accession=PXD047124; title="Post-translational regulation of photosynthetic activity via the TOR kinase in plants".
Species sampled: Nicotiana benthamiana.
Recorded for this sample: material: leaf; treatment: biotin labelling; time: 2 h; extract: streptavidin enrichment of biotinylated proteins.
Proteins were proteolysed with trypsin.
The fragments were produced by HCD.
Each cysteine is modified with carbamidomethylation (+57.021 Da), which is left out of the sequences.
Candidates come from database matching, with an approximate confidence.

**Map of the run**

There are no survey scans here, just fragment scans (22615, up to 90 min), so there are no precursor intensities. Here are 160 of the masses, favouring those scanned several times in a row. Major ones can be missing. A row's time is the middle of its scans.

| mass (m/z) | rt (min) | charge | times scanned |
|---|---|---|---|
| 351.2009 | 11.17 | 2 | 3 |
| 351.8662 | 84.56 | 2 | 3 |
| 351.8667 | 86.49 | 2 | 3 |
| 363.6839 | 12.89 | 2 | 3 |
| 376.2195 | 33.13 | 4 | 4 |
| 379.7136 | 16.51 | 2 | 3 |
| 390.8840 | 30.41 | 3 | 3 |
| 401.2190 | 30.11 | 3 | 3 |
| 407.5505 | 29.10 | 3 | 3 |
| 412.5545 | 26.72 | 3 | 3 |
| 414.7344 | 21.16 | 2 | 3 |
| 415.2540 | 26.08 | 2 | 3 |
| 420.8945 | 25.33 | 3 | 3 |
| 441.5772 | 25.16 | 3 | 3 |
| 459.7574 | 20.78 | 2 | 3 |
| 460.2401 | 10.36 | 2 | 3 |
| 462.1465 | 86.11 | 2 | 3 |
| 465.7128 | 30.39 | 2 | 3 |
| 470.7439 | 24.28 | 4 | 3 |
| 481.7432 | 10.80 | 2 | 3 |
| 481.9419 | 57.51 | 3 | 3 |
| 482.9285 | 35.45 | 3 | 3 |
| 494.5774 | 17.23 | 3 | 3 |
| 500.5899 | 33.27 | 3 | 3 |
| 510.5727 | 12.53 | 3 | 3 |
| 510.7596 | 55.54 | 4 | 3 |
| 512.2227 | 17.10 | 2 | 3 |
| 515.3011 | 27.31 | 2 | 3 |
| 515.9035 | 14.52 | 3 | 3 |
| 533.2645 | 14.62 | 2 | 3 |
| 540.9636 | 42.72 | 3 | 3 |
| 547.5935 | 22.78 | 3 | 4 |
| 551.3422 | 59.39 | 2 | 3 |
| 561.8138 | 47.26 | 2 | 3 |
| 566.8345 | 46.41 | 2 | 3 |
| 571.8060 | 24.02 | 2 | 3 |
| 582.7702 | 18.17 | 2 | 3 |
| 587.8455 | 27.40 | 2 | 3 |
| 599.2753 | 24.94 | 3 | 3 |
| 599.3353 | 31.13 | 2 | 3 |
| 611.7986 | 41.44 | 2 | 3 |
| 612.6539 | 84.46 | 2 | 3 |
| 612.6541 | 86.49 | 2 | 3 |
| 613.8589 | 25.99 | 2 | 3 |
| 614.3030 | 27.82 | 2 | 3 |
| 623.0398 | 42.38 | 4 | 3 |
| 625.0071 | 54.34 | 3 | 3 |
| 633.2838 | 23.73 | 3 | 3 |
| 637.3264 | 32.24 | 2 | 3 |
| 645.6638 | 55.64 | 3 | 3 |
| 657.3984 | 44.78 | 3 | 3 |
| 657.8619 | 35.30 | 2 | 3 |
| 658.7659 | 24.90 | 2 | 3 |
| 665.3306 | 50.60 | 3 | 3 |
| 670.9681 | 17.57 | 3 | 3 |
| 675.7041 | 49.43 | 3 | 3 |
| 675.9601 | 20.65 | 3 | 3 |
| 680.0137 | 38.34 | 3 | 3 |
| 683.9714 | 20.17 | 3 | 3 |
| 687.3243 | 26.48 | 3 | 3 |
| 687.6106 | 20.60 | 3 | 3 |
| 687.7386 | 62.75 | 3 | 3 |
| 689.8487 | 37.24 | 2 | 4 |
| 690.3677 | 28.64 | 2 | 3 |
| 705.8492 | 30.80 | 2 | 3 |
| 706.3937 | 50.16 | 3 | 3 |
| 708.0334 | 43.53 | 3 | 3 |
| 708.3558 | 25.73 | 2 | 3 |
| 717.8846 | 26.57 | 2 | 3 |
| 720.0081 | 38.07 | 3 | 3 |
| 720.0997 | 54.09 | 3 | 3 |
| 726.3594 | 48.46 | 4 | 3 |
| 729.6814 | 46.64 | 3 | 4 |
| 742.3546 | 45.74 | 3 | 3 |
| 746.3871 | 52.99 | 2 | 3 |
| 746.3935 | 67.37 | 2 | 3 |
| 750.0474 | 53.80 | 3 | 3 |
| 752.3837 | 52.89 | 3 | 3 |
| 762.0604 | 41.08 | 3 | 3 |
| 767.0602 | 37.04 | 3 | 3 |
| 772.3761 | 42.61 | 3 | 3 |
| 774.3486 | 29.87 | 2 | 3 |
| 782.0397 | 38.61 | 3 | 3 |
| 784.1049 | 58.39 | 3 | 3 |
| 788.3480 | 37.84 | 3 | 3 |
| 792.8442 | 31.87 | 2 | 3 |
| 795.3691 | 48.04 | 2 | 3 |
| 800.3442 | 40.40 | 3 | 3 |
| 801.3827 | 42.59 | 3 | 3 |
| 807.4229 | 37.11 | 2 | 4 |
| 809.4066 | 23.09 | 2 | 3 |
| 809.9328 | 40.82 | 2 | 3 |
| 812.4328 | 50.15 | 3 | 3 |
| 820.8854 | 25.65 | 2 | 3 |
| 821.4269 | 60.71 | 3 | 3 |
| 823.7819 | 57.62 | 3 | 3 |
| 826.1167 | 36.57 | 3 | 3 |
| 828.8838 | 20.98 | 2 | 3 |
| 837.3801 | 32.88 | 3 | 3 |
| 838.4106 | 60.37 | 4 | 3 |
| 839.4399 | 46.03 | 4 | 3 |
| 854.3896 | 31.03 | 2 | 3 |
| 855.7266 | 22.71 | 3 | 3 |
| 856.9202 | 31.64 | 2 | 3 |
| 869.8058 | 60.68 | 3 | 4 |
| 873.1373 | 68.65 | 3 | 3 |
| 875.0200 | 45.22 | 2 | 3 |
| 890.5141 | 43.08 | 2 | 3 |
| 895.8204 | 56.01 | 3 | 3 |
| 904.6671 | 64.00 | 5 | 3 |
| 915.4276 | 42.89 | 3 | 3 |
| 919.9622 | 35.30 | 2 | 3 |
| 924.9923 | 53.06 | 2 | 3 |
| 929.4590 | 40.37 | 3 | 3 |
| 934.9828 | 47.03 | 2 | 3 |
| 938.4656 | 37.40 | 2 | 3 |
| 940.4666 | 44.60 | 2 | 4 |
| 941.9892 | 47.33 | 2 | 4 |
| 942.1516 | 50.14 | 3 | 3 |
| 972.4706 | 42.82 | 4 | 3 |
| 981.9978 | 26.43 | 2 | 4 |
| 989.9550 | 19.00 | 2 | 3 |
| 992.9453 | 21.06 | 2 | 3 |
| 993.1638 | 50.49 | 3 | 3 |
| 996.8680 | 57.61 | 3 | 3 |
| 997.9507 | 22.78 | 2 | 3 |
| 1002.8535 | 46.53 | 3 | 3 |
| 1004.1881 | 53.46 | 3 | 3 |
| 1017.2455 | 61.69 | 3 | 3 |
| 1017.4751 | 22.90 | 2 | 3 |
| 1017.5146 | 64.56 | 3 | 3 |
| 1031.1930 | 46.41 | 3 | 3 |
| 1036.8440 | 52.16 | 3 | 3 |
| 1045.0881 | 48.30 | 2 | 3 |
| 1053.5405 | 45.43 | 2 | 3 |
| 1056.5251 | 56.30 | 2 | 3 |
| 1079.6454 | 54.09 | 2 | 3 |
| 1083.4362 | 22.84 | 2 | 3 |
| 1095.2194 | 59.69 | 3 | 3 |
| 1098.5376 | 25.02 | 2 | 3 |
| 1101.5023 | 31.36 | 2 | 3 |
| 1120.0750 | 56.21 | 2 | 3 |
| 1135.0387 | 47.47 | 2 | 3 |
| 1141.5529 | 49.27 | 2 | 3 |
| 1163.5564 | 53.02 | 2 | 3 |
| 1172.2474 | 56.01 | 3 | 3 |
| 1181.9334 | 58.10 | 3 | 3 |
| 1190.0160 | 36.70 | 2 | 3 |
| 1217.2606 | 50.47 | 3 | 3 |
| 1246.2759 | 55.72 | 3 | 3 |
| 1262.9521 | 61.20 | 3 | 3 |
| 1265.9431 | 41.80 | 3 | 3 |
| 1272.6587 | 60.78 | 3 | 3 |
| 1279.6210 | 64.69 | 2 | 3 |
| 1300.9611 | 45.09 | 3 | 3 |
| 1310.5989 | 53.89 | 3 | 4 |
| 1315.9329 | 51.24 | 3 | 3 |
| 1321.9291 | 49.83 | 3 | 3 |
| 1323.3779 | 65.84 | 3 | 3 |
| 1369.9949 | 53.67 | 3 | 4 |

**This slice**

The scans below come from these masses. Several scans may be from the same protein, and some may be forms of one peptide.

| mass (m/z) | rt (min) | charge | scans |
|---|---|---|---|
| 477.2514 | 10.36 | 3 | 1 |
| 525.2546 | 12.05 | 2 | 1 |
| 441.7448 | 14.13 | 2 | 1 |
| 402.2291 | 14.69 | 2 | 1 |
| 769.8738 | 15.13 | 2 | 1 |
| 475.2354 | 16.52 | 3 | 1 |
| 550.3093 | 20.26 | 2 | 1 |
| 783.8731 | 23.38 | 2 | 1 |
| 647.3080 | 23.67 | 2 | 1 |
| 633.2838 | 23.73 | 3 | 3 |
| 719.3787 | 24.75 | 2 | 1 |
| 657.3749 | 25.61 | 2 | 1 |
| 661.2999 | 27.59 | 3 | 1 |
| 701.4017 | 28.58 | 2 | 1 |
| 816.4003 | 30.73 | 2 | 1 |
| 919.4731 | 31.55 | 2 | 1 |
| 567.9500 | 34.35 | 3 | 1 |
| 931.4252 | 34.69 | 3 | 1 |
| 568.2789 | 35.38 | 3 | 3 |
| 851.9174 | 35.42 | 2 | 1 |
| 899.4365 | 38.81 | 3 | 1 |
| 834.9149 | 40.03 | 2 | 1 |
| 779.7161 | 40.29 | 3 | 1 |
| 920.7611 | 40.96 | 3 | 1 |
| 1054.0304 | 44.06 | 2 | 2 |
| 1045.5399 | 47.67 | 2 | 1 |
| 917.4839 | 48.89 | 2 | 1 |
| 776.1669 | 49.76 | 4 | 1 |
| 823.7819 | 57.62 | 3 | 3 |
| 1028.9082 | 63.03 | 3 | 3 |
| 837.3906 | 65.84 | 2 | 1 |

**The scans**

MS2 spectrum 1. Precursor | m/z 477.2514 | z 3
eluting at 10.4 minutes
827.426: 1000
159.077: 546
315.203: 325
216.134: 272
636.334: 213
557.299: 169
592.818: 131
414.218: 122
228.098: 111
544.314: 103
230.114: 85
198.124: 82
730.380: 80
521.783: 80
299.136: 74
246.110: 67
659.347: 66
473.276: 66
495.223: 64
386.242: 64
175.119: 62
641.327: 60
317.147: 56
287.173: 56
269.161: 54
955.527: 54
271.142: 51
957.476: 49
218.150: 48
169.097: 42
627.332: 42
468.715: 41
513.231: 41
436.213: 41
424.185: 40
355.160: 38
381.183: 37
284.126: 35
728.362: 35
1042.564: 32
ID: SASAAPFSPSPAIAR, low
Source protein: Clustered mitochondria protein homolog isoform X1 (LOC104214095, A0A1U7V186, Nicotiana sylvestris), if the peptide is right
Peak annotations:
159.077,b2
175.119,y1
228.098,b3-H2O
230.114,internal ASA
246.110,b3
299.136,b4-H2O
317.147,b4
521.783,y10^2
557.299,y11^2
592.818,y12^2
627.332,y13-H2O^2
636.334,y13^2
1042.564,y10

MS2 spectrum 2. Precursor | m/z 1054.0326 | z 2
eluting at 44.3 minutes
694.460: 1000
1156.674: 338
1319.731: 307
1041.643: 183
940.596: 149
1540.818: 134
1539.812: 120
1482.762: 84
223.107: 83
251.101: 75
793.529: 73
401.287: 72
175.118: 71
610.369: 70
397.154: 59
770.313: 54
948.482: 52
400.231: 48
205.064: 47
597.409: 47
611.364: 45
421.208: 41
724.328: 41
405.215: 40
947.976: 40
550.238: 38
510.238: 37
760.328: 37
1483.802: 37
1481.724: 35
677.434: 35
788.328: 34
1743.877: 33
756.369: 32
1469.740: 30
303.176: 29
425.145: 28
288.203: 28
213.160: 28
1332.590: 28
ID: SYIGM[+15.9949]GYYN[+0.9840]TFVPPVILR, very high
Source protein: Glycine cleavage system P protein (LOC107783010, A0A1S3Z4R3, Nicotiana tabacum)
Peak annotations:
175.118,y1
205.064,internal GM[+15.9949]
213.160,internal VI
223.107,a2
251.101,b2
288.203,y2
401.287,y3
421.208,b4
425.145,internal GM[+15.9949]GY
550.238,b5-H2O
597.409,y5
677.434,y6-NH3
694.460,y6
724.328,b7-CH4SO
760.328,a7
770.313,b7-H2O
788.328,b7
793.529,y7
940.596,y8
1041.643,y9
1156.674,y10
1319.731,y11
1539.812,y13
1540.818,y13 isotope
1743.877,y15

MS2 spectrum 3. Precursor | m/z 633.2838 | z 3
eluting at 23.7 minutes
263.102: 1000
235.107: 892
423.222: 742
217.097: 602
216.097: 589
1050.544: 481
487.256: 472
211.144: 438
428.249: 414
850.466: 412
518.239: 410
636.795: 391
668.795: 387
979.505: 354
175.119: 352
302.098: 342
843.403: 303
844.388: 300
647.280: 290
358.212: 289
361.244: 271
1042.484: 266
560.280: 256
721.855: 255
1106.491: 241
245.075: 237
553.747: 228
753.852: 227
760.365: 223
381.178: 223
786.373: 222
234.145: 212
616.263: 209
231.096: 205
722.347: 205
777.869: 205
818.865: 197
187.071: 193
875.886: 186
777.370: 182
ID: FDEGLTEAQM[+15.9949]IEHM[+15.9949]SK, very high
Source protein: Glycine cleavage system P protein (LOC107783010, A0A1S3Z4R3, Nicotiana tabacum)
Peak annotations:
234.145,y2
235.107,a2
263.102,b2
302.098,internal DEG
381.178,y3
518.239,y4
553.747,y9^2
636.795,y11-CH4SO^2
647.280,y5
668.795,y11^2
753.852,y13^2
760.365,y6
843.403,y7-CH4SO
875.886,y15^2
1106.491,y9

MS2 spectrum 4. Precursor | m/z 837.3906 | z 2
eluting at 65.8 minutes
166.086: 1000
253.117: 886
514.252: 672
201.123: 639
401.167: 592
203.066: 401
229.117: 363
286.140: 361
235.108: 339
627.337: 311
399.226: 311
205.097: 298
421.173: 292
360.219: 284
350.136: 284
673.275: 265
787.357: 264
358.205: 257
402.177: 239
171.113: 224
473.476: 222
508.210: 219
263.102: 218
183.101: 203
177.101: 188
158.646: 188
ID: DLGDLLCTITGFDSF, very high
Source protein: Glycine cleavage system P protein (LOC107783010, A0A1S3Z4R3, Nicotiana tabacum)
Peak annotations:
166.086,y1
171.113,internal LG
177.101,internal GF-CO
201.123,a2
203.066,internal DS
205.097,internal GF
229.117,b2
235.108,y2-H2O
253.117,y2
263.102,internal FD
286.140,b3
350.136,y3-H2O
401.167,b4
421.173,internal TGFD
514.252,b5
627.337,b6
673.275,y6
787.357,b7

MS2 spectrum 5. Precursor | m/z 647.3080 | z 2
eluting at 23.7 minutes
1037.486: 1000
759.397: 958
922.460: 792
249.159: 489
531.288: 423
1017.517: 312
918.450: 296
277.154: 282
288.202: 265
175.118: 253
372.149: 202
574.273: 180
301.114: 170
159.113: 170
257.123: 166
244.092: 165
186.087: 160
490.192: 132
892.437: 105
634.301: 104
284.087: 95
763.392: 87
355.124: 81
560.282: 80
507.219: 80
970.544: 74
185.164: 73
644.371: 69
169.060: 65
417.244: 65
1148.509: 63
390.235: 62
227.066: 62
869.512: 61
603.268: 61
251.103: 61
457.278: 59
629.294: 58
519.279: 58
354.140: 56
ID: AGQDYLDNELR, very high
Source protein: Starch synthase, chloroplastic/amyloplastic (LOC104222724, A0A1U7VWZ3, Nicotiana sylvestris)
Peak annotations:
175.118,y1
186.087,internal GQ
244.092,internal QD
249.159,internal YL-CO
257.123,b3
277.154,internal YL
288.202,y2
301.114,internal GQD
354.140,b4-H2O
355.124,b4-NH3
372.149,b4
417.244,y3
531.288,y4
574.273,y9-H2O^2
603.268,y10-NH3^2
759.397,y6
922.460,y7
1037.486,y8
1148.509,y9-NH3

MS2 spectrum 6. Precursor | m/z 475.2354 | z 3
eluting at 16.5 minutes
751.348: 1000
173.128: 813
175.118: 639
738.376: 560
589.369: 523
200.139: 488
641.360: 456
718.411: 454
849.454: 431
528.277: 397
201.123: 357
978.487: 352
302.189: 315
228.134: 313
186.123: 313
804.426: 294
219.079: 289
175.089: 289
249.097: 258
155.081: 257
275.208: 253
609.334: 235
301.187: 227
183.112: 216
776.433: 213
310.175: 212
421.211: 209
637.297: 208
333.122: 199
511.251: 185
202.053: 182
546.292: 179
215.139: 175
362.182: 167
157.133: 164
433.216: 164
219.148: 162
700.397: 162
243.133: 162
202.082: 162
ID: AM[+15.9949]NLEMESNLKK, very high
Source protein: ATP synthase subunit beta, chloroplastic (atpB, Q3C1J5, Nicotiana sylvestris)
Peak annotations:
155.081,b2-CH4SO
219.079,b2
275.208,y2
333.122,b3
511.251,b5-CH4SO
546.292,y9^2
589.369,y5
700.397,y6-H2O
718.411,y6
849.454,y7
978.487,y8

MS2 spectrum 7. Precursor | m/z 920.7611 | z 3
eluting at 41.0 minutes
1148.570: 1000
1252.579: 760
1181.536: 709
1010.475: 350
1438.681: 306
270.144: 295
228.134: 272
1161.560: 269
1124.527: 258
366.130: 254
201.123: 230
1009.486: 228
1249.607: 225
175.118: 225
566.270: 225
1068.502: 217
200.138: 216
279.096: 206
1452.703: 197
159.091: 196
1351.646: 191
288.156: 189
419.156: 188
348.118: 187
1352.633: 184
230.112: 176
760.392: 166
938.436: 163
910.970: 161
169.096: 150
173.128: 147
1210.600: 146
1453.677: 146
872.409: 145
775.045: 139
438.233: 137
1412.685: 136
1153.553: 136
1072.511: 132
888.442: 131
ID: NIMENPAWYTQYTPYQAEISQGR, high
Source protein: Glycine cleavage system P protein (LOC107783010, A0A1S3Z4R3, Nicotiana tabacum)
Peak annotations:
159.091,imm W
175.118,y1
200.138,a2
228.134,b2
566.270,y10-NH3^2
760.392,y7
888.442,y8
1148.570,y10
1249.607,y11
1412.685,y12

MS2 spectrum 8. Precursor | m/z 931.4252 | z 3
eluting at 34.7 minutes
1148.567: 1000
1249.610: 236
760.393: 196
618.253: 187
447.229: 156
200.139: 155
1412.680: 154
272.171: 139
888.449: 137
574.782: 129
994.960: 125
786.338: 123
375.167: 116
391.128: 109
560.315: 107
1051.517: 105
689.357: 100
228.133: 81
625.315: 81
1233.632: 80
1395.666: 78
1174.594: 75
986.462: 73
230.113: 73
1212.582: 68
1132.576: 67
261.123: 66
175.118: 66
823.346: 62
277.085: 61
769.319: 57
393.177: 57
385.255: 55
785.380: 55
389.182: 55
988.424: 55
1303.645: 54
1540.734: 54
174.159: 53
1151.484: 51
ID: NIMENPAW[+31.9898]YTQYTPYQAEISQGR, low; or NIM[+31.9898]ENPAWYTQYTPYQAEISQGR, low
The site of the modification is ambiguous.
Source protein: Glycine cleavage system P protein (LOC107783010, A0A1S3Z4R3, Nicotiana tabacum)
Peak annotations (best match):
175.118,y1
200.139,a2
228.133,b2
230.113,internal TQ
261.123,internal PY
375.167,internal YTQ-H2O
389.182,internal PYQ
393.177,internal YTQ
447.229,y4
560.315,y5
574.782,y10^2
625.315,y11^2
689.357,y6
760.393,y7
888.449,y8
988.424,b8
1051.517,y9
1148.567,y10
1151.484,b9
1249.610,y11
1395.666,y12-NH3
1412.680,y12
1540.734,y13

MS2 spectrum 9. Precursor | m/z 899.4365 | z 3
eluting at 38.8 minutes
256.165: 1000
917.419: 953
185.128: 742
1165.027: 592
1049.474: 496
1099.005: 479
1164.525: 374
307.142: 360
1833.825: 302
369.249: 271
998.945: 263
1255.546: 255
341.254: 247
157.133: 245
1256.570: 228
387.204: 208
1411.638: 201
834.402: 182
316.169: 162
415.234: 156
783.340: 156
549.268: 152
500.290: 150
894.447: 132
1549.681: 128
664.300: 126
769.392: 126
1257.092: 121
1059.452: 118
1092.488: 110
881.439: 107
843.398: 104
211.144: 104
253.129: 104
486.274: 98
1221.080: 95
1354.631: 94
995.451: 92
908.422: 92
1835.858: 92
ID: LAALMVTYPSTHGVYEEGIDEICK, very high
Source protein: Glycine cleavage system P protein (LOC107783010, A0A1S3Z4R3, Nicotiana tabacum)
Peak annotations:
157.133,a2
185.128,b2
256.165,b3
307.142,y2
316.169,internal ALM
341.254,a4
369.249,b4
387.204,internal AALM
415.234,internal ALMV
500.290,b5
549.268,y4
664.300,y5
834.402,y7
908.422,y16-H2O^2
917.419,y16^2
998.945,y17^2
1049.474,y18^2
1092.488,y9
1099.005,y19^2
1164.525,y20^2
1165.027,y20^2 isotope
1221.080,y21^2
1255.546,y10
1354.631,y11
1411.638,y12
1833.825,y16

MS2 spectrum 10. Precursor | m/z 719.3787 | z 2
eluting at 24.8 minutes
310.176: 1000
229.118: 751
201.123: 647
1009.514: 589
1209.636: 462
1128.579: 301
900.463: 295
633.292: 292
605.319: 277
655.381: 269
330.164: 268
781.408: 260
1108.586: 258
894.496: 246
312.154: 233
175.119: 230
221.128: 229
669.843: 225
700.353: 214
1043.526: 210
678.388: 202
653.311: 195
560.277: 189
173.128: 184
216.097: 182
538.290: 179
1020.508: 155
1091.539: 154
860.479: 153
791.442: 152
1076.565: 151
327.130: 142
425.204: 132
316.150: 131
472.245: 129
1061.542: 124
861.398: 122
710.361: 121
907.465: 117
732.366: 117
ID: VETVDLKDIDYK, very high
Source protein: Glycine cleavage system P protein (LOC107783010, A0A1S3Z4R3, Nicotiana tabacum)
Peak annotations:
201.123,a2
229.118,b2
310.176,y2
312.154,b3-H2O
316.150,internal TVD
330.164,b3
425.204,y3
538.290,y4
605.319,y10^2
653.311,y5
669.843,y11^2
710.361,precursor-H2O^2
781.408,y6
894.496,y7
900.463,b8
1009.514,y8
1108.586,y9
1128.579,b10
1209.636,y10

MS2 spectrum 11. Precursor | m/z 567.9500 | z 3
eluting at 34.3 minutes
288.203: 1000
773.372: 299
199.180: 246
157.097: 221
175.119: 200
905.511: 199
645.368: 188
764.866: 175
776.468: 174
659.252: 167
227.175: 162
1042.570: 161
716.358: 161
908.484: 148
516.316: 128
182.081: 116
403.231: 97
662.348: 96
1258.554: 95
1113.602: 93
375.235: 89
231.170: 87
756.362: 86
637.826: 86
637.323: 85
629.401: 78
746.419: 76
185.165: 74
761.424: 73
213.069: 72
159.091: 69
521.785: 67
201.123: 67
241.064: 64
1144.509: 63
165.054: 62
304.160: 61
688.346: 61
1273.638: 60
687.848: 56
ID: GVNGTCAHEFIIDLR, very high
Source protein: Glycine cleavage system P protein (LOC107783010, A0A1S3Z4R3, Nicotiana tabacum)
Peak annotations:
157.097,b2
175.119,y1
199.180,internal II-CO
227.175,internal II
288.203,y2
403.231,y3
516.316,y4
521.785,y8^2
629.401,y5
637.323,y10^2
637.826,y10^2 isotope
687.848,y11^2
688.346,y11^2 isotope
716.358,y12^2
764.866,y13-NH3^2
773.372,y13^2
776.468,y6
905.511,y7
1042.570,y8
1113.602,y9
1273.638,y10

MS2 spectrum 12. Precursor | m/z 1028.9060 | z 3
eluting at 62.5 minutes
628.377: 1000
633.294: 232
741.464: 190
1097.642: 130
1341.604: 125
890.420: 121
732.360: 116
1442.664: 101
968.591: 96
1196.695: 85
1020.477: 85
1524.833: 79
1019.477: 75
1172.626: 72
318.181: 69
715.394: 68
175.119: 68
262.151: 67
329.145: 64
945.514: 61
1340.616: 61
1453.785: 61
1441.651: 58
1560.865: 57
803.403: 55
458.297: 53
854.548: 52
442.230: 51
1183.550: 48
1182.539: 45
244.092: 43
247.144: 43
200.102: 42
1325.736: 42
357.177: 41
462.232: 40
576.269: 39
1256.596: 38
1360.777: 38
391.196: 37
ID: VFALGKPVTFTAQSIAQEVENLIPSGLVR, high
Source protein: Glycine cleavage system P protein (LOC107783010, A0A1S3Z4R3, Nicotiana tabacum)
Peak annotations:
175.119,y1
200.102,internal AQ
244.092,internal EN
247.144,b2
318.181,b3
329.145,internal AQE
357.177,internal QEV
442.230,internal IAQE
628.377,y6
715.394,b14-H2O^2
741.464,y7
854.548,y8
968.591,y9
1097.642,y10
1172.626,b22^2
1196.695,y11
1325.736,y12
1360.777,b13
1453.785,y13
1524.833,y14
1560.865,b15

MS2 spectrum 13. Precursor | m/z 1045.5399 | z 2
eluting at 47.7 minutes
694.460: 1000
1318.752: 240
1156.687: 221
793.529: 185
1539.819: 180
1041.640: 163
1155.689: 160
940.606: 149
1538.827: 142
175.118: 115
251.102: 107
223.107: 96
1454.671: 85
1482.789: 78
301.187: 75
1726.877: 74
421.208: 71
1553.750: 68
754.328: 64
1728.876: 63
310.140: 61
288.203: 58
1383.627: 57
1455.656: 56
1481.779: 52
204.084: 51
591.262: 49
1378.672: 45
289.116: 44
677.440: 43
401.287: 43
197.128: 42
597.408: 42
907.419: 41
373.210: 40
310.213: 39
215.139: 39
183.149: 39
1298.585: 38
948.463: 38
Compared with scan 2, the neutral mass is about 16.99 Da lighter. Recurring here: scan 2's b4, y1, y2, y3, y5, y6, y7 and y9.
ID: SYIGMGYYNTFVPPVILR, very high
Source protein: Glycine cleavage system P protein (LOC107783010, A0A1S3Z4R3, Nicotiana tabacum)
Peak annotations:
175.118,y1
197.128,internal VP
223.107,a2
251.102,b2
288.203,y2
310.213,internal PVI
401.287,y3
421.208,b4
591.262,b6-H2O
597.408,y5
677.440,y6-NH3
694.460,y6
754.328,b7-H2O
793.529,y7
1041.640,y9
1155.689,y10
1156.687,y10 isotope
1318.752,y11
1538.827,y13
1539.819,y13 isotope

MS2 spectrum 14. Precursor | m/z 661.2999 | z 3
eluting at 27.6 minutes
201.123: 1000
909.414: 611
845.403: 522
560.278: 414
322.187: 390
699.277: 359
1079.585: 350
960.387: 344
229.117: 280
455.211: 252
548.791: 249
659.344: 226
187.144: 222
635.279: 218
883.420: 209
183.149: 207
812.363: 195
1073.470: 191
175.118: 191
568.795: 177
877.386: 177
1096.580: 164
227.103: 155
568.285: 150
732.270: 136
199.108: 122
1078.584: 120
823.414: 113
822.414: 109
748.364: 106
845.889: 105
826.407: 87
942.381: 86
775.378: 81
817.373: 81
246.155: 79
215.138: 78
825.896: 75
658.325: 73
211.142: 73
ID: DLSLCHSM[+15.9949]IPLGSCTM[+15.9949]K, high
Source protein: Glycine cleavage system P protein (LOC107783010, A0A1S3Z4R3, Nicotiana tabacum)
Peak annotations:
201.123,a2
229.117,b2
455.211,y8^2
635.279,y6-CH4SO
699.277,y6
748.364,y7-CH4SO
812.363,y7
877.386,y15^2
909.414,y8
942.381,b8-H2O
960.387,b8
1073.470,b9

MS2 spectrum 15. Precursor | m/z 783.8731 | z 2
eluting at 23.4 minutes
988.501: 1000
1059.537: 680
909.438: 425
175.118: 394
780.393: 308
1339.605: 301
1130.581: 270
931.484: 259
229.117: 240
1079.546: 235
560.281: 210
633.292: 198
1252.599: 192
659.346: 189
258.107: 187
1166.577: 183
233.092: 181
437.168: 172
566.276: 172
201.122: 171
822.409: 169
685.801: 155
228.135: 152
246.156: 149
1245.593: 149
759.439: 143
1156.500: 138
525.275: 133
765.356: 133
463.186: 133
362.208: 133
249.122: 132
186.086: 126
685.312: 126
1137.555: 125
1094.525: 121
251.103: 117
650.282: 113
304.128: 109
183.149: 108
ID: YSADAAGGDAAVELTR, very high
Source protein: Serine/threonine-protein phosphatase (LOC104242266, A0A1U7Y111, Nicotiana sylvestris)
Peak annotations:
175.118,y1
186.086,internal AGG
201.122,internal VE-CO
229.117,internal VE
233.092,b2-H2O
251.103,b2
258.107,internal ADA
304.128,b3-H2O
437.168,b4
759.439,y7
931.484,y9
988.501,y10
1059.537,y11
1130.581,y12
1245.593,y13

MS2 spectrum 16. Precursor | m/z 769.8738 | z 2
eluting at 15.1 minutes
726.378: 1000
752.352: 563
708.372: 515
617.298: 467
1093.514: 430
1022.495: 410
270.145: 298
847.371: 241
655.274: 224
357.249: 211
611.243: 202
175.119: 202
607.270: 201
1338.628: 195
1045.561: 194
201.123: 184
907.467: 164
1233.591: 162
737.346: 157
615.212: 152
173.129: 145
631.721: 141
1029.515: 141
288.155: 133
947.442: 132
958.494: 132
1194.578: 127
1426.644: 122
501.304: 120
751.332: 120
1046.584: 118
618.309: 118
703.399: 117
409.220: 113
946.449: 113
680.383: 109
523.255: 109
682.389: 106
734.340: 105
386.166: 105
ID: ISSGTADGM[+15.9949]TTGSPIK, moderate
Peak annotations:
173.129,a2
201.123,b2
270.145,b3-H2O
288.155,b3
357.249,y3
501.304,y5
617.298,y13-H2O^2
703.399,y7
907.467,y9
1022.495,y10
1093.514,y11
1194.578,y12
1233.591,y13-H2O
1338.628,y14

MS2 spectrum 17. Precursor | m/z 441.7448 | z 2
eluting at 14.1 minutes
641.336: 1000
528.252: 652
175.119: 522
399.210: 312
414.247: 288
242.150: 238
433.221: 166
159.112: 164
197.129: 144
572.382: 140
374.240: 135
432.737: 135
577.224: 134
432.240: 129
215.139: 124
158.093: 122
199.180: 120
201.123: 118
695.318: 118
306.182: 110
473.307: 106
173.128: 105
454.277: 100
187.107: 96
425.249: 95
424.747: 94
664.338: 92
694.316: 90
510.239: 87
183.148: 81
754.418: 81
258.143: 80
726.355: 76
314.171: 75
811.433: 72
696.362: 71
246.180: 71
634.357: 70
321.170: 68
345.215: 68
ID: AGILESHR, very high
Source protein: Starch synthase, chloroplastic/amyloplastic (LOC104222724, A0A1U7VWZ3, Nicotiana sylvestris)
Peak annotations:
158.093,y1-NH3
175.119,y1
242.150,b3
321.170,y5^2
399.210,y3
432.737,precursor-H2O^2
510.239,y4-H2O
528.252,y4
641.336,y5
754.418,y6
811.433,y7

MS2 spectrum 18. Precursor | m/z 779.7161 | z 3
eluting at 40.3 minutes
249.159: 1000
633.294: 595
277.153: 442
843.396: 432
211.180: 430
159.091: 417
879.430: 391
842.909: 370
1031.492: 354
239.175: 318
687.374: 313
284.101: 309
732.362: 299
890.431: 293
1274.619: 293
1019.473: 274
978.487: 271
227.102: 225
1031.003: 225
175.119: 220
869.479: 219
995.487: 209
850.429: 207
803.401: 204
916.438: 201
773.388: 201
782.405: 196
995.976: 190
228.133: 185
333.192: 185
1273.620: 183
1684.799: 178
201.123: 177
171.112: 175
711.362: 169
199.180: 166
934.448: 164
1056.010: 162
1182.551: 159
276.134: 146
ID: YLASAFPEVADHWYPSDLQK, high
Source protein: glutathione transferase (LOC104242772, A0A1U7YBI6, Nicotiana sylvestris)
Peak annotations:
159.091,imm W
171.112,internal VA
227.102,internal PE
249.159,a2
277.153,b2
687.374,y6
732.362,b7-H2O
842.909,y14^2
850.429,y7
879.430,b8
916.438,y15^2
978.487,b9
995.487,y17^2
1019.473,y8-NH3
1031.003,y18^2
1684.799,y14

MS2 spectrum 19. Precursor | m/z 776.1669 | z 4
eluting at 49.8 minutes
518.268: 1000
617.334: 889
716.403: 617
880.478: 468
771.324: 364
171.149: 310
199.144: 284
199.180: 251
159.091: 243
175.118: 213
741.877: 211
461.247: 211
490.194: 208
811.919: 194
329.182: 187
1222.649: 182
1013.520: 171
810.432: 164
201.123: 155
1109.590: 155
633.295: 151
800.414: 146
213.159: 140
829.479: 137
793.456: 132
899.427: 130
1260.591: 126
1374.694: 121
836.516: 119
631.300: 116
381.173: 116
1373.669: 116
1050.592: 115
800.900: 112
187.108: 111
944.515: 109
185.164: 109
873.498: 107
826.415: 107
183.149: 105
ID: VVMASDLLALTM[+15.9949]LKPPGEFGADIVVGSAQR, low; or VVM[+15.9949]ASDLLALTMLKPPGEFGADIVVGSAQR, very low
The site of the modification is ambiguous.
Source protein: Glycine cleavage system P protein (LOC107783010, A0A1S3Z4R3, Nicotiana tabacum)
Peak annotations (best match):
171.149,a2
175.118,y1
185.164,internal IV-CO
199.144,b2
213.159,internal IV
461.247,y4
518.268,y5
617.334,y6
716.403,y7
800.414,y16^2
829.479,y8
944.515,y9

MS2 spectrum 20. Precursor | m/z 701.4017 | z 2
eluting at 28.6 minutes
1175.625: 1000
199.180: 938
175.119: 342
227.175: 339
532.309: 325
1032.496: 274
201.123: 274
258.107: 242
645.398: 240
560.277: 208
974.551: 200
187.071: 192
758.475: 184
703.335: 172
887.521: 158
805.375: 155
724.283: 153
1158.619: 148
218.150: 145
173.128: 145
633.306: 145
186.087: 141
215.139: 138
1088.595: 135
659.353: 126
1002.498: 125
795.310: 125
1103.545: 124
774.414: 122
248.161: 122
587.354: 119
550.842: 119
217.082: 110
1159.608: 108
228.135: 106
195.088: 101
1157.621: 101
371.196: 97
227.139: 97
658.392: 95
ID: IISNSEIIGNITK, very high
Source protein: glycerol kinase (LOC104211349, A0A1U7URH2, Nicotiana sylvestris)
Peak annotations:
173.128,internal IS-CO
199.180,a2
201.123,internal IS
215.139,internal IT
217.082,internal SE
227.175,b2
228.135,internal NI
248.161,y2
532.309,y5
645.398,y6
758.475,y7
887.521,y8
974.551,y9
1088.595,y10
1157.621,y11-H2O
1175.625,y11

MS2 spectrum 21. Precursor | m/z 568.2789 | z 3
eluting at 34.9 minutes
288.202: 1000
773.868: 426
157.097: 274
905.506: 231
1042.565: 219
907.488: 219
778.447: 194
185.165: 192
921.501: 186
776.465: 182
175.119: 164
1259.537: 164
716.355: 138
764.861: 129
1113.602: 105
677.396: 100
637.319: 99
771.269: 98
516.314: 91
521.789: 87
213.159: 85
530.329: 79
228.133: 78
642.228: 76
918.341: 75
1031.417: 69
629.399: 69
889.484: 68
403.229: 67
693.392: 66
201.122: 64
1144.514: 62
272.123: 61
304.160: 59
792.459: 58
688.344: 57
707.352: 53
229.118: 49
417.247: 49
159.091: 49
Relative to scan 11, the neutral mass is about 0.99 Da heavier. Recurring here: scan 11's y5, y6, y7, y8, y8^2, y9, y10^2 and y12^2. Moved by the same mass, divided by the ion's charge: scan 11's y13^2 to 773.868.
ID: GVN[+0.9840]GTCAHEFIIDLR, very high
Source protein: Glycine cleavage system P protein (LOC107783010, A0A1S3Z4R3, Nicotiana tabacum)
Peak annotations:
157.097,b2
175.119,y1
201.122,internal ID-CO
229.118,internal ID
272.123,b3
288.202,y2
403.229,y3
516.314,y4
521.789,y8^2
629.399,y5
637.319,y10^2
707.352,y12-H2O^2
716.355,y12^2
764.861,b14^2
773.868,y13^2
776.465,y6
905.506,y7
1042.565,y8
1113.602,y9

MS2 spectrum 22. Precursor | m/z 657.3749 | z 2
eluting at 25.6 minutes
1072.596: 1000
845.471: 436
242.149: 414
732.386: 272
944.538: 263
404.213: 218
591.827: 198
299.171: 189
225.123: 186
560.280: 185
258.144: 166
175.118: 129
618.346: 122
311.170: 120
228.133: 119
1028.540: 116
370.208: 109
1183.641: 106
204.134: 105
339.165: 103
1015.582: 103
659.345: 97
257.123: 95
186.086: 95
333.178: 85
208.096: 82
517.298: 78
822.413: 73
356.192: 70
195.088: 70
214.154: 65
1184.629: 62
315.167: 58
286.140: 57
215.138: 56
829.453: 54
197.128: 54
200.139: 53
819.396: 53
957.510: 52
ID: IQGAVLNTIAEGK, very high
Source protein: 3-isopropylmalate dehydrogenase, chloroplastic (LOC104234078, A0A1U7XHC8, Nicotiana sylvestris)
Peak annotations:
186.086,internal QG
197.128,internal TI-H2O
200.139,internal LN-CO
204.134,y2
214.154,a2
215.138,internal TI
225.123,b2-NH3
228.133,internal LN
242.149,b2
257.123,internal QGA
299.171,b3
315.167,y3-H2O
333.178,y3
356.192,internal QGAV
370.208,b4
404.213,y4
517.298,y5
591.827,y12-H2O^2
618.346,y6
732.386,y7
845.471,y8
944.538,y9
1015.582,y10
1072.596,y11

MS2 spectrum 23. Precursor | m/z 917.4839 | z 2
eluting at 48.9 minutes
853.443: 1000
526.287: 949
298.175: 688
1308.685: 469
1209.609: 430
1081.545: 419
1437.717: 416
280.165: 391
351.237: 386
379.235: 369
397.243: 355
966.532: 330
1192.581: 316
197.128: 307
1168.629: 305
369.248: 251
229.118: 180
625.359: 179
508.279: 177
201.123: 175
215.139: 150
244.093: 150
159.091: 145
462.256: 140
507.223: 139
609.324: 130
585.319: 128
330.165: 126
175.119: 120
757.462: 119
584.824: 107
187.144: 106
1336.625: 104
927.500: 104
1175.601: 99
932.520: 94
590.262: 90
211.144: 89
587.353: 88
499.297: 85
ID: [+26.0157]-LGTVEVQDLPFFDTVK, low; or [+26.0157]-IGTVEVQDLPFFDTVK, low
The sequence fits with Ile and with Leu.
Source protein: Glycine cleavage system P protein (LOC107783010, A0A1S3Z4R3, Nicotiana tabacum)
Peak annotations (best match):
197.128,b2
201.123,internal TV
211.144,internal LP
229.118,internal VE
244.093,internal QD
280.165,b3-H2O
298.175,b3
330.165,internal TVE
369.248,a4
379.235,b4-H2O
397.243,b4
462.256,y4
507.223,internal PFFD
508.279,b5-H2O
526.287,b5
609.324,y5
625.359,b6
853.443,y7
966.532,y8
1081.545,y9
1192.581,y10-NH3
1209.609,y10
1308.685,y11
1437.717,y12

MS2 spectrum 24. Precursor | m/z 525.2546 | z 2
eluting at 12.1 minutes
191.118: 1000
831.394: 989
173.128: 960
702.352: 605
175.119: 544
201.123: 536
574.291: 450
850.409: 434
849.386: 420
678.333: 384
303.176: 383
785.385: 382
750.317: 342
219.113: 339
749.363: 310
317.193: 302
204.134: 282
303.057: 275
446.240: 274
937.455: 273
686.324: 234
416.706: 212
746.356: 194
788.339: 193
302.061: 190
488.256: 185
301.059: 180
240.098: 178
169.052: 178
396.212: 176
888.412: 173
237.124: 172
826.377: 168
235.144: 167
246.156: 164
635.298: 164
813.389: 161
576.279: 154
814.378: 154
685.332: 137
ID: AFEQQEAAR, very high
Source protein: Clustered mitochondria protein homolog isoform X1 (LOC104214095, A0A1U7V186, Nicotiana sylvestris)
Peak annotations:
175.119,y1
191.118,a2
219.113,b2
246.156,y2
317.193,y3
446.240,y4
574.291,y5
685.332,y6-NH3
702.352,y6
813.389,y7-H2O
831.394,y7

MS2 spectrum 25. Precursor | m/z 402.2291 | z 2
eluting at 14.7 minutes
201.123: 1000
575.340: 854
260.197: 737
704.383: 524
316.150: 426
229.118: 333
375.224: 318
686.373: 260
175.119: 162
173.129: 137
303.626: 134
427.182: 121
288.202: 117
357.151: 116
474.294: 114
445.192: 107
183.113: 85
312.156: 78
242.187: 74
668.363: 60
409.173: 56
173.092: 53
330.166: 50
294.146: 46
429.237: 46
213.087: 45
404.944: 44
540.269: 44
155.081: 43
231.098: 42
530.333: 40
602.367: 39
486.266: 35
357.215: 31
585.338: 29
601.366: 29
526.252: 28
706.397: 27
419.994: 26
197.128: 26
Compared with scan 10, this peptide measures about 634.30 Da lighter. Recurring here: scan 10's b2 and b3. Shifted by that mass: that scan's y7 to 260.197 (y2 here), y8 to 375.224 (y3 here), y9 to 474.294 (y4 here), y10 to 575.340 (y5 here).
ID: VETVDLK, very high
Source protein: Glycine cleavage system P protein (LOC107783010, A0A1S3Z4R3, Nicotiana tabacum)
Peak annotations:
201.123,a2
213.087,internal ET-H2O
229.118,b2
231.098,internal ET
242.187,y2-H2O
260.197,y2
312.156,b3-H2O
316.150,internal TVD
330.166,b3
357.215,y3-H2O
375.224,y3
429.237,b4
445.192,internal ETVD
474.294,y4
526.252,b5-H2O
575.340,y5
686.373,y6-H2O
704.383,y6

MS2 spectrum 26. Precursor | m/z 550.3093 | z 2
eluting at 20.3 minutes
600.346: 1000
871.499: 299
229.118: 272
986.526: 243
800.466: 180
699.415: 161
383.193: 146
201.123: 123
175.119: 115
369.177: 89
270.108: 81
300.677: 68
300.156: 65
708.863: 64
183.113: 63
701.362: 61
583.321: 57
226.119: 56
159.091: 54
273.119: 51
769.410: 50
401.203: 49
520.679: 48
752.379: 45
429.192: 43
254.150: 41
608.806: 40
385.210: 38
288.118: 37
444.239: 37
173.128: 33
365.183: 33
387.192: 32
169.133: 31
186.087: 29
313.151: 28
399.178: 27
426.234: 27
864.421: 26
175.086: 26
ID: IDATVPQSIR, very high
Source protein: Glycine cleavage system P protein (LOC107783010, A0A1S3Z4R3, Nicotiana tabacum)
Peak annotations:
175.119,y1
201.123,a2
226.119,internal PQ
229.118,b2
270.108,internal DAT-H2O
288.118,internal DAT
300.156,b3
300.677,y5^2
313.151,internal PQS
383.193,b4-H2O
401.203,b4
426.234,internal TVPQ
583.321,y5-NH3
600.346,y5
699.415,y6
800.466,y7
871.499,y8
986.526,y9

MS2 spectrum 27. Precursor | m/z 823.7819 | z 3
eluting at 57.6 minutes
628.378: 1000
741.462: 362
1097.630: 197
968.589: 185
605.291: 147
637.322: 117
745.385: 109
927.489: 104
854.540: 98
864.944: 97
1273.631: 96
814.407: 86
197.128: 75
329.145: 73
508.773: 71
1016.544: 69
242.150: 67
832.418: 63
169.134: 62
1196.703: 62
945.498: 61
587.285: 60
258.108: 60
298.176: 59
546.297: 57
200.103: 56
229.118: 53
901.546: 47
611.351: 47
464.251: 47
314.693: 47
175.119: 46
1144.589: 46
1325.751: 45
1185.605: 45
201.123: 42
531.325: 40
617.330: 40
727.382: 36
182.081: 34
Compared with scan 12, this peptide measures about 615.37 Da lighter. Recurring here: that scan's y1, y6, y7, y8, y9, y10, y11 and y12. Moved by the same mass: that scan's b15 to 945.498 (b9 here).
ID: PVTFTAQSIAQEVENLIPSGLVR, very high
Source protein: Glycine cleavage system P protein (LOC107783010, A0A1S3Z4R3, Nicotiana tabacum)
Peak annotations:
169.134,a2
175.119,y1
197.128,b2
200.103,internal AQ
201.123,internal VT
229.118,internal EV
258.108,internal QE
298.176,b3
314.693,y6^2
329.145,internal AQE
531.325,y5
546.297,b5
611.351,y6-NH3
617.330,b6
628.378,y6
727.382,b7-H2O
741.462,y7
745.385,b7
814.407,b8-H2O
832.418,b8
854.540,y8
927.489,b9-H2O
945.498,b9
968.589,y9
1016.544,b10
1097.630,y10
1144.589,b11
1196.703,y11
1273.631,b12
1325.751,y12

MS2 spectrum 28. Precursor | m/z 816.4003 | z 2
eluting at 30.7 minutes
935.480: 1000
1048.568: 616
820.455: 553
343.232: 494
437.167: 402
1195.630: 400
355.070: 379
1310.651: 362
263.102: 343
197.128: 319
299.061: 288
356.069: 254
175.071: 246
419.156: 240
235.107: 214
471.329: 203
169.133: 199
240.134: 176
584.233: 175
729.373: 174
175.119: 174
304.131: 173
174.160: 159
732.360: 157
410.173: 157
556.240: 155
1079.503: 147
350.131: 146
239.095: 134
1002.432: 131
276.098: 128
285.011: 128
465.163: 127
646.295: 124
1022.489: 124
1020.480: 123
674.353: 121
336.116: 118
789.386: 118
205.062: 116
ID: SSFDFIDGYEKPVK, very high
Source protein: Starch synthase, chloroplastic/amyloplastic (LOC104222724, A0A1U7VWZ3, Nicotiana sylvestris)
Peak annotations:
169.133,internal PV-CO
175.071,b2
197.128,internal PV
235.107,internal SF
263.102,internal FD
304.131,b3-H2O
336.116,internal DGY
343.232,y3
350.131,internal SFD
419.156,b4-H2O
437.167,b4
465.163,internal DGYE
471.329,y4
556.240,a5
584.233,b5
729.373,y12^2
820.455,y7
935.480,y8
1048.568,y9
1195.630,y10
1310.651,y11

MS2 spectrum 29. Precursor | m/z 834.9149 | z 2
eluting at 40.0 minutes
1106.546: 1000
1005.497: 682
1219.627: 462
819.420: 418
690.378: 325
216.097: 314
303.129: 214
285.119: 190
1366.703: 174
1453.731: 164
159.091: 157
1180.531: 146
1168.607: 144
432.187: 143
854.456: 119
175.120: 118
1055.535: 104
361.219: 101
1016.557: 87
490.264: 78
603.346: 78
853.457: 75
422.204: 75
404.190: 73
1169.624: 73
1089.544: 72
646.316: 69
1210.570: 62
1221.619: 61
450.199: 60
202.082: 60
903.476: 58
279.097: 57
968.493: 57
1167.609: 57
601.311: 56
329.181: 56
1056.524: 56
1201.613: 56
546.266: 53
ID: TNSFLTWESLESVR, very high
Source protein: 3-isopropylmalate dehydrogenase, chloroplastic (LOC104234078, A0A1U7XHC8, Nicotiana sylvestris)
Peak annotations:
159.091,imm W
175.120,y1
202.082,internal NS
216.097,b2
285.119,b3-H2O
303.129,b3
361.219,y3
422.204,a4
432.187,b4-H2O
450.199,b4
490.264,y4
601.311,y10-H2O^2
603.346,y5
646.316,b6-H2O
690.378,y6
819.420,y7
1005.497,y8
1106.546,y9
1201.613,y10-H2O
1219.627,y10
1366.703,y11
1453.731,y12

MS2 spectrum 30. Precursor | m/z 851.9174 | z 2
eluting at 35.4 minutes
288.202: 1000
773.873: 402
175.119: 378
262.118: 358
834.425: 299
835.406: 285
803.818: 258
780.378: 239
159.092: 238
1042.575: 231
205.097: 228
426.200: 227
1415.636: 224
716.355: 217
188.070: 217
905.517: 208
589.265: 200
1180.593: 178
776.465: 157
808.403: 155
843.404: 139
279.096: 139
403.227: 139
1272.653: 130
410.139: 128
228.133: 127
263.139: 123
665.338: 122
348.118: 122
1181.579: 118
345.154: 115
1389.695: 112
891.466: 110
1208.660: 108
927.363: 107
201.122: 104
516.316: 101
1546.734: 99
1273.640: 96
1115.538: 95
The same neutral mass as scan 21, in a different charge state. The peaks in common include that scan's y2, y3, y4, y6, y7, y8, y12^2 and y13^2.
ID: GVN[+0.9840]GTCAHEFIIDLR, very high
Source protein: Glycine cleavage system P protein (LOC107783010, A0A1S3Z4R3, Nicotiana tabacum)
Peak annotations:
175.119,y1
288.202,y2
403.227,y3
516.316,y4
716.355,y12^2
773.873,y13^2
776.465,y6
843.404,precursor-NH3^2
905.517,y7
927.363,b9
1042.575,y8
1273.640,y10
1415.636,b13
1546.734,y13

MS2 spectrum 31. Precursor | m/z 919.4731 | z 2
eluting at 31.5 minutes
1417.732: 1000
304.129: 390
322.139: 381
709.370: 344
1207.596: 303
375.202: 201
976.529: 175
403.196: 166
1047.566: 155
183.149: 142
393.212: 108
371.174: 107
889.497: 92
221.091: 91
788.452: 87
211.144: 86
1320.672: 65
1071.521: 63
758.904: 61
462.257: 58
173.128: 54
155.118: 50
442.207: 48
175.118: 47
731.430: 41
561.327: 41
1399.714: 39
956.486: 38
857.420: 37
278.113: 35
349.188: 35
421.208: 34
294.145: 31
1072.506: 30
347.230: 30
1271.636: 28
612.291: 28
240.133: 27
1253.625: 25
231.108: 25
ID: YGTVPICASTGGLVDTVK, very high
Source protein: Starch synthase, chloroplastic/amyloplastic (LOC104222724, A0A1U7VWZ3, Nicotiana sylvestris)
Peak annotations:
183.149,internal PI-CO
211.144,internal PI
221.091,b2
294.145,a3
304.129,b3-H2O
322.139,b3
347.230,y3
371.174,internal PIC
393.212,a4
403.196,b4-H2O
421.208,b4
462.257,y4
561.327,y5
709.370,y14^2
731.430,y7
758.904,y15^2
788.452,y8
889.497,y9
976.529,y10
1047.566,y11
1207.596,y12
1320.672,y13
1399.714,y14-H2O
1417.732,y14

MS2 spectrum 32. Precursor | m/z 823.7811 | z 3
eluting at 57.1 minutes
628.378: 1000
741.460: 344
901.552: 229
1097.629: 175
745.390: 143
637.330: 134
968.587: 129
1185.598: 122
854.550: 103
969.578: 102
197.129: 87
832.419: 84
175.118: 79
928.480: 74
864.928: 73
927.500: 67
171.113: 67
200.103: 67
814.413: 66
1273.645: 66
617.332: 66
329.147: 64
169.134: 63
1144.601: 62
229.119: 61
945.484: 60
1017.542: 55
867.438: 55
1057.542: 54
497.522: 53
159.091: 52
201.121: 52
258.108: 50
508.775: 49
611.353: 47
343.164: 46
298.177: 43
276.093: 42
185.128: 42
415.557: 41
Same precursor as scan 27. Recurring here: that scan's b11, b12, y1, y6, y7, y8, y9 and y10.
ID: PVTFTAQSIAQEVENLIPSGLVR, very high
Source protein: Glycine cleavage system P protein (LOC107783010, A0A1S3Z4R3, Nicotiana tabacum)
Peak annotations:
169.134,a2
171.113,internal GL
175.118,y1
185.128,internal IA
197.129,b2
200.103,internal AQ
201.121,internal VT
229.119,internal EV
258.108,internal QE
298.177,b3
329.147,internal AQE
343.164,internal VEN
611.353,y6-NH3
617.332,b6
628.378,y6
741.460,y7
745.390,b7
814.413,b8-H2O
832.419,b8
854.550,y8
927.500,b9-H2O
928.480,b9-NH3
968.587,y9
1097.629,y10
1144.601,b11
1273.645,b12

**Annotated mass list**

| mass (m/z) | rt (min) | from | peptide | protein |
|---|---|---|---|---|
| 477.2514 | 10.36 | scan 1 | SASAAPFSPSPAIAR (only a guess) | Clustered mitochondria protein homolog isoform X1 (A0A1U7V186), if the peptide is right |
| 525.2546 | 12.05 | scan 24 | AFEQQEAAR | Clustered mitochondria protein homolog isoform X1 (A0A1U7V186) |
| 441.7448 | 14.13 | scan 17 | AGILESHR | Starch synthase, chloroplastic/amyloplastic (A0A1U7VWZ3) |
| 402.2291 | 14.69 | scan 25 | VETVDLK | Glycine cleavage system P protein (A0A1S3Z4R3) |
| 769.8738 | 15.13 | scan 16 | ISSGTADGM[+15.9949]TTGSPIK (uncertain) | - |
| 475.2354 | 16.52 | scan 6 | AM[+15.9949]NLEMESNLKK | atpB |
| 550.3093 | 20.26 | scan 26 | IDATVPQSIR | Glycine cleavage system P protein (A0A1S3Z4R3) |
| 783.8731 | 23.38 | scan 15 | YSADAAGGDAAVELTR | Serine/threonine-protein phosphatase (A0A1U7Y111) |
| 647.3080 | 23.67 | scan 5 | AGQDYLDNELR | Starch synthase, chloroplastic/amyloplastic (A0A1U7VWZ3) |
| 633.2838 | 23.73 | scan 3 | FDEGLTEAQM[+15.9949]IEHM[+15.9949]SK | Glycine cleavage system P protein (A0A1S3Z4R3) |
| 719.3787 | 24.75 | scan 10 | VETVDLKDIDYK | Glycine cleavage system P protein (A0A1S3Z4R3) |
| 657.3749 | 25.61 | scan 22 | IQGAVLNTIAEGK | 3-isopropylmalate dehydrogenase, chloroplastic (A0A1U7XHC8) |
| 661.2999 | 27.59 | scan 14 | DLSLCHSM[+15.9949]IPLGSCTM[+15.9949]K | Glycine cleavage system P protein (A0A1S3Z4R3) |
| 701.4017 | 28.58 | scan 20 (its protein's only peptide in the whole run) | IISNSEIIGNITK | glycerol kinase (A0A1U7URH2) (rests on one peptide) |
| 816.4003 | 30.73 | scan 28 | SSFDFIDGYEKPVK | Starch synthase, chloroplastic/amyloplastic (A0A1U7VWZ3) |
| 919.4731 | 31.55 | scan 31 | YGTVPICASTGGLVDTVK | Starch synthase, chloroplastic/amyloplastic (A0A1U7VWZ3) |
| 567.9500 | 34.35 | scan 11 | GVNGTCAHEFIIDLR | Glycine cleavage system P protein (A0A1S3Z4R3) |
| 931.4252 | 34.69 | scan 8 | NIMENPAW[+31.9898]YTQYTPYQAEISQGR (site uncertain) | Glycine cleavage system P protein (A0A1S3Z4R3) |
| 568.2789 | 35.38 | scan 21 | GVN[+0.9840]GTCAHEFIIDLR | Glycine cleavage system P protein (A0A1S3Z4R3) |
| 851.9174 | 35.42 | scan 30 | GVN[+0.9840]GTCAHEFIIDLR | Glycine cleavage system P protein (A0A1S3Z4R3) |
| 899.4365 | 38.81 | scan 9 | LAALMVTYPSTHGVYEEGIDEICK | Glycine cleavage system P protein (A0A1S3Z4R3) |
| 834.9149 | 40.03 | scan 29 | TNSFLTWESLESVR | 3-isopropylmalate dehydrogenase, chloroplastic (A0A1U7XHC8) |
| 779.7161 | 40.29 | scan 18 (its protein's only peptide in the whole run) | YLASAFPEVADHWYPSDLQK | glutathione transferase (A0A1U7YBI6) (rests on one peptide) |
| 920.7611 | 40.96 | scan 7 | NIMENPAWYTQYTPYQAEISQGR | Glycine cleavage system P protein (A0A1S3Z4R3) |
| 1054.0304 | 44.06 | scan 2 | SYIGM[+15.9949]GYYN[+0.9840]TFVPPVILR | Glycine cleavage system P protein (A0A1S3Z4R3) |
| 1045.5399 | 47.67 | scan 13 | SYIGMGYYNTFVPPVILR | Glycine cleavage system P protein (A0A1S3Z4R3) |
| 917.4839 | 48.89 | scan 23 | [+26.0157]-LGTVEVQDLPFFDTVK (I or L uncertain) | Glycine cleavage system P protein (A0A1S3Z4R3) |
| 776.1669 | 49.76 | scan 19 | VVMASDLLALTM[+15.9949]LKPPGEFGADIVVGSAQR (site uncertain) | Glycine cleavage system P protein (A0A1S3Z4R3) |
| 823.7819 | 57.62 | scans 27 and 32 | PVTFTAQSIAQEVENLIPSGLVR | Glycine cleavage system P protein (A0A1S3Z4R3) |
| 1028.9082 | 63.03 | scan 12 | VFALGKPVTFTAQSIAQEVENLIPSGLVR | Glycine cleavage system P protein (A0A1S3Z4R3) |
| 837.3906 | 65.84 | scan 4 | DLGDLLCTITGFDSF | Glycine cleavage system P protein (A0A1S3Z4R3) |

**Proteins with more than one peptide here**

- Scans 2, 3, 4, 7, 8, 9, 10, 11, 12, 13, 14, 19, 21, 23, 25, 26, 27, 30 and 32: 14 peptides of Glycine cleavage system P protein (LOC107783010, A0A1S3Z4R3, Nicotiana tabacum). These scans cover residues 114-123, 132-147, 157-197, 271-282, 317-346, 452-467, 514-542, 572-588, 624-638, 719-742 and 884-898 of its 1046 residues.
- Scans 5, 17, 28 and 31: 4 peptides of Starch synthase, chloroplastic/amyloplastic (LOC104222724, A0A1U7VWZ3, Nicotiana sylvestris). These scans cover residues 192-202, 293-306, 315-322 and 502-519 of its 614 residues.
- Scans 22 and 29: 2 peptides of 3-isopropylmalate dehydrogenase, chloroplastic (LOC104234078, A0A1U7XHC8, Nicotiana sylvestris). These scans cover residues 78-91 and 329-341 of its 364 residues.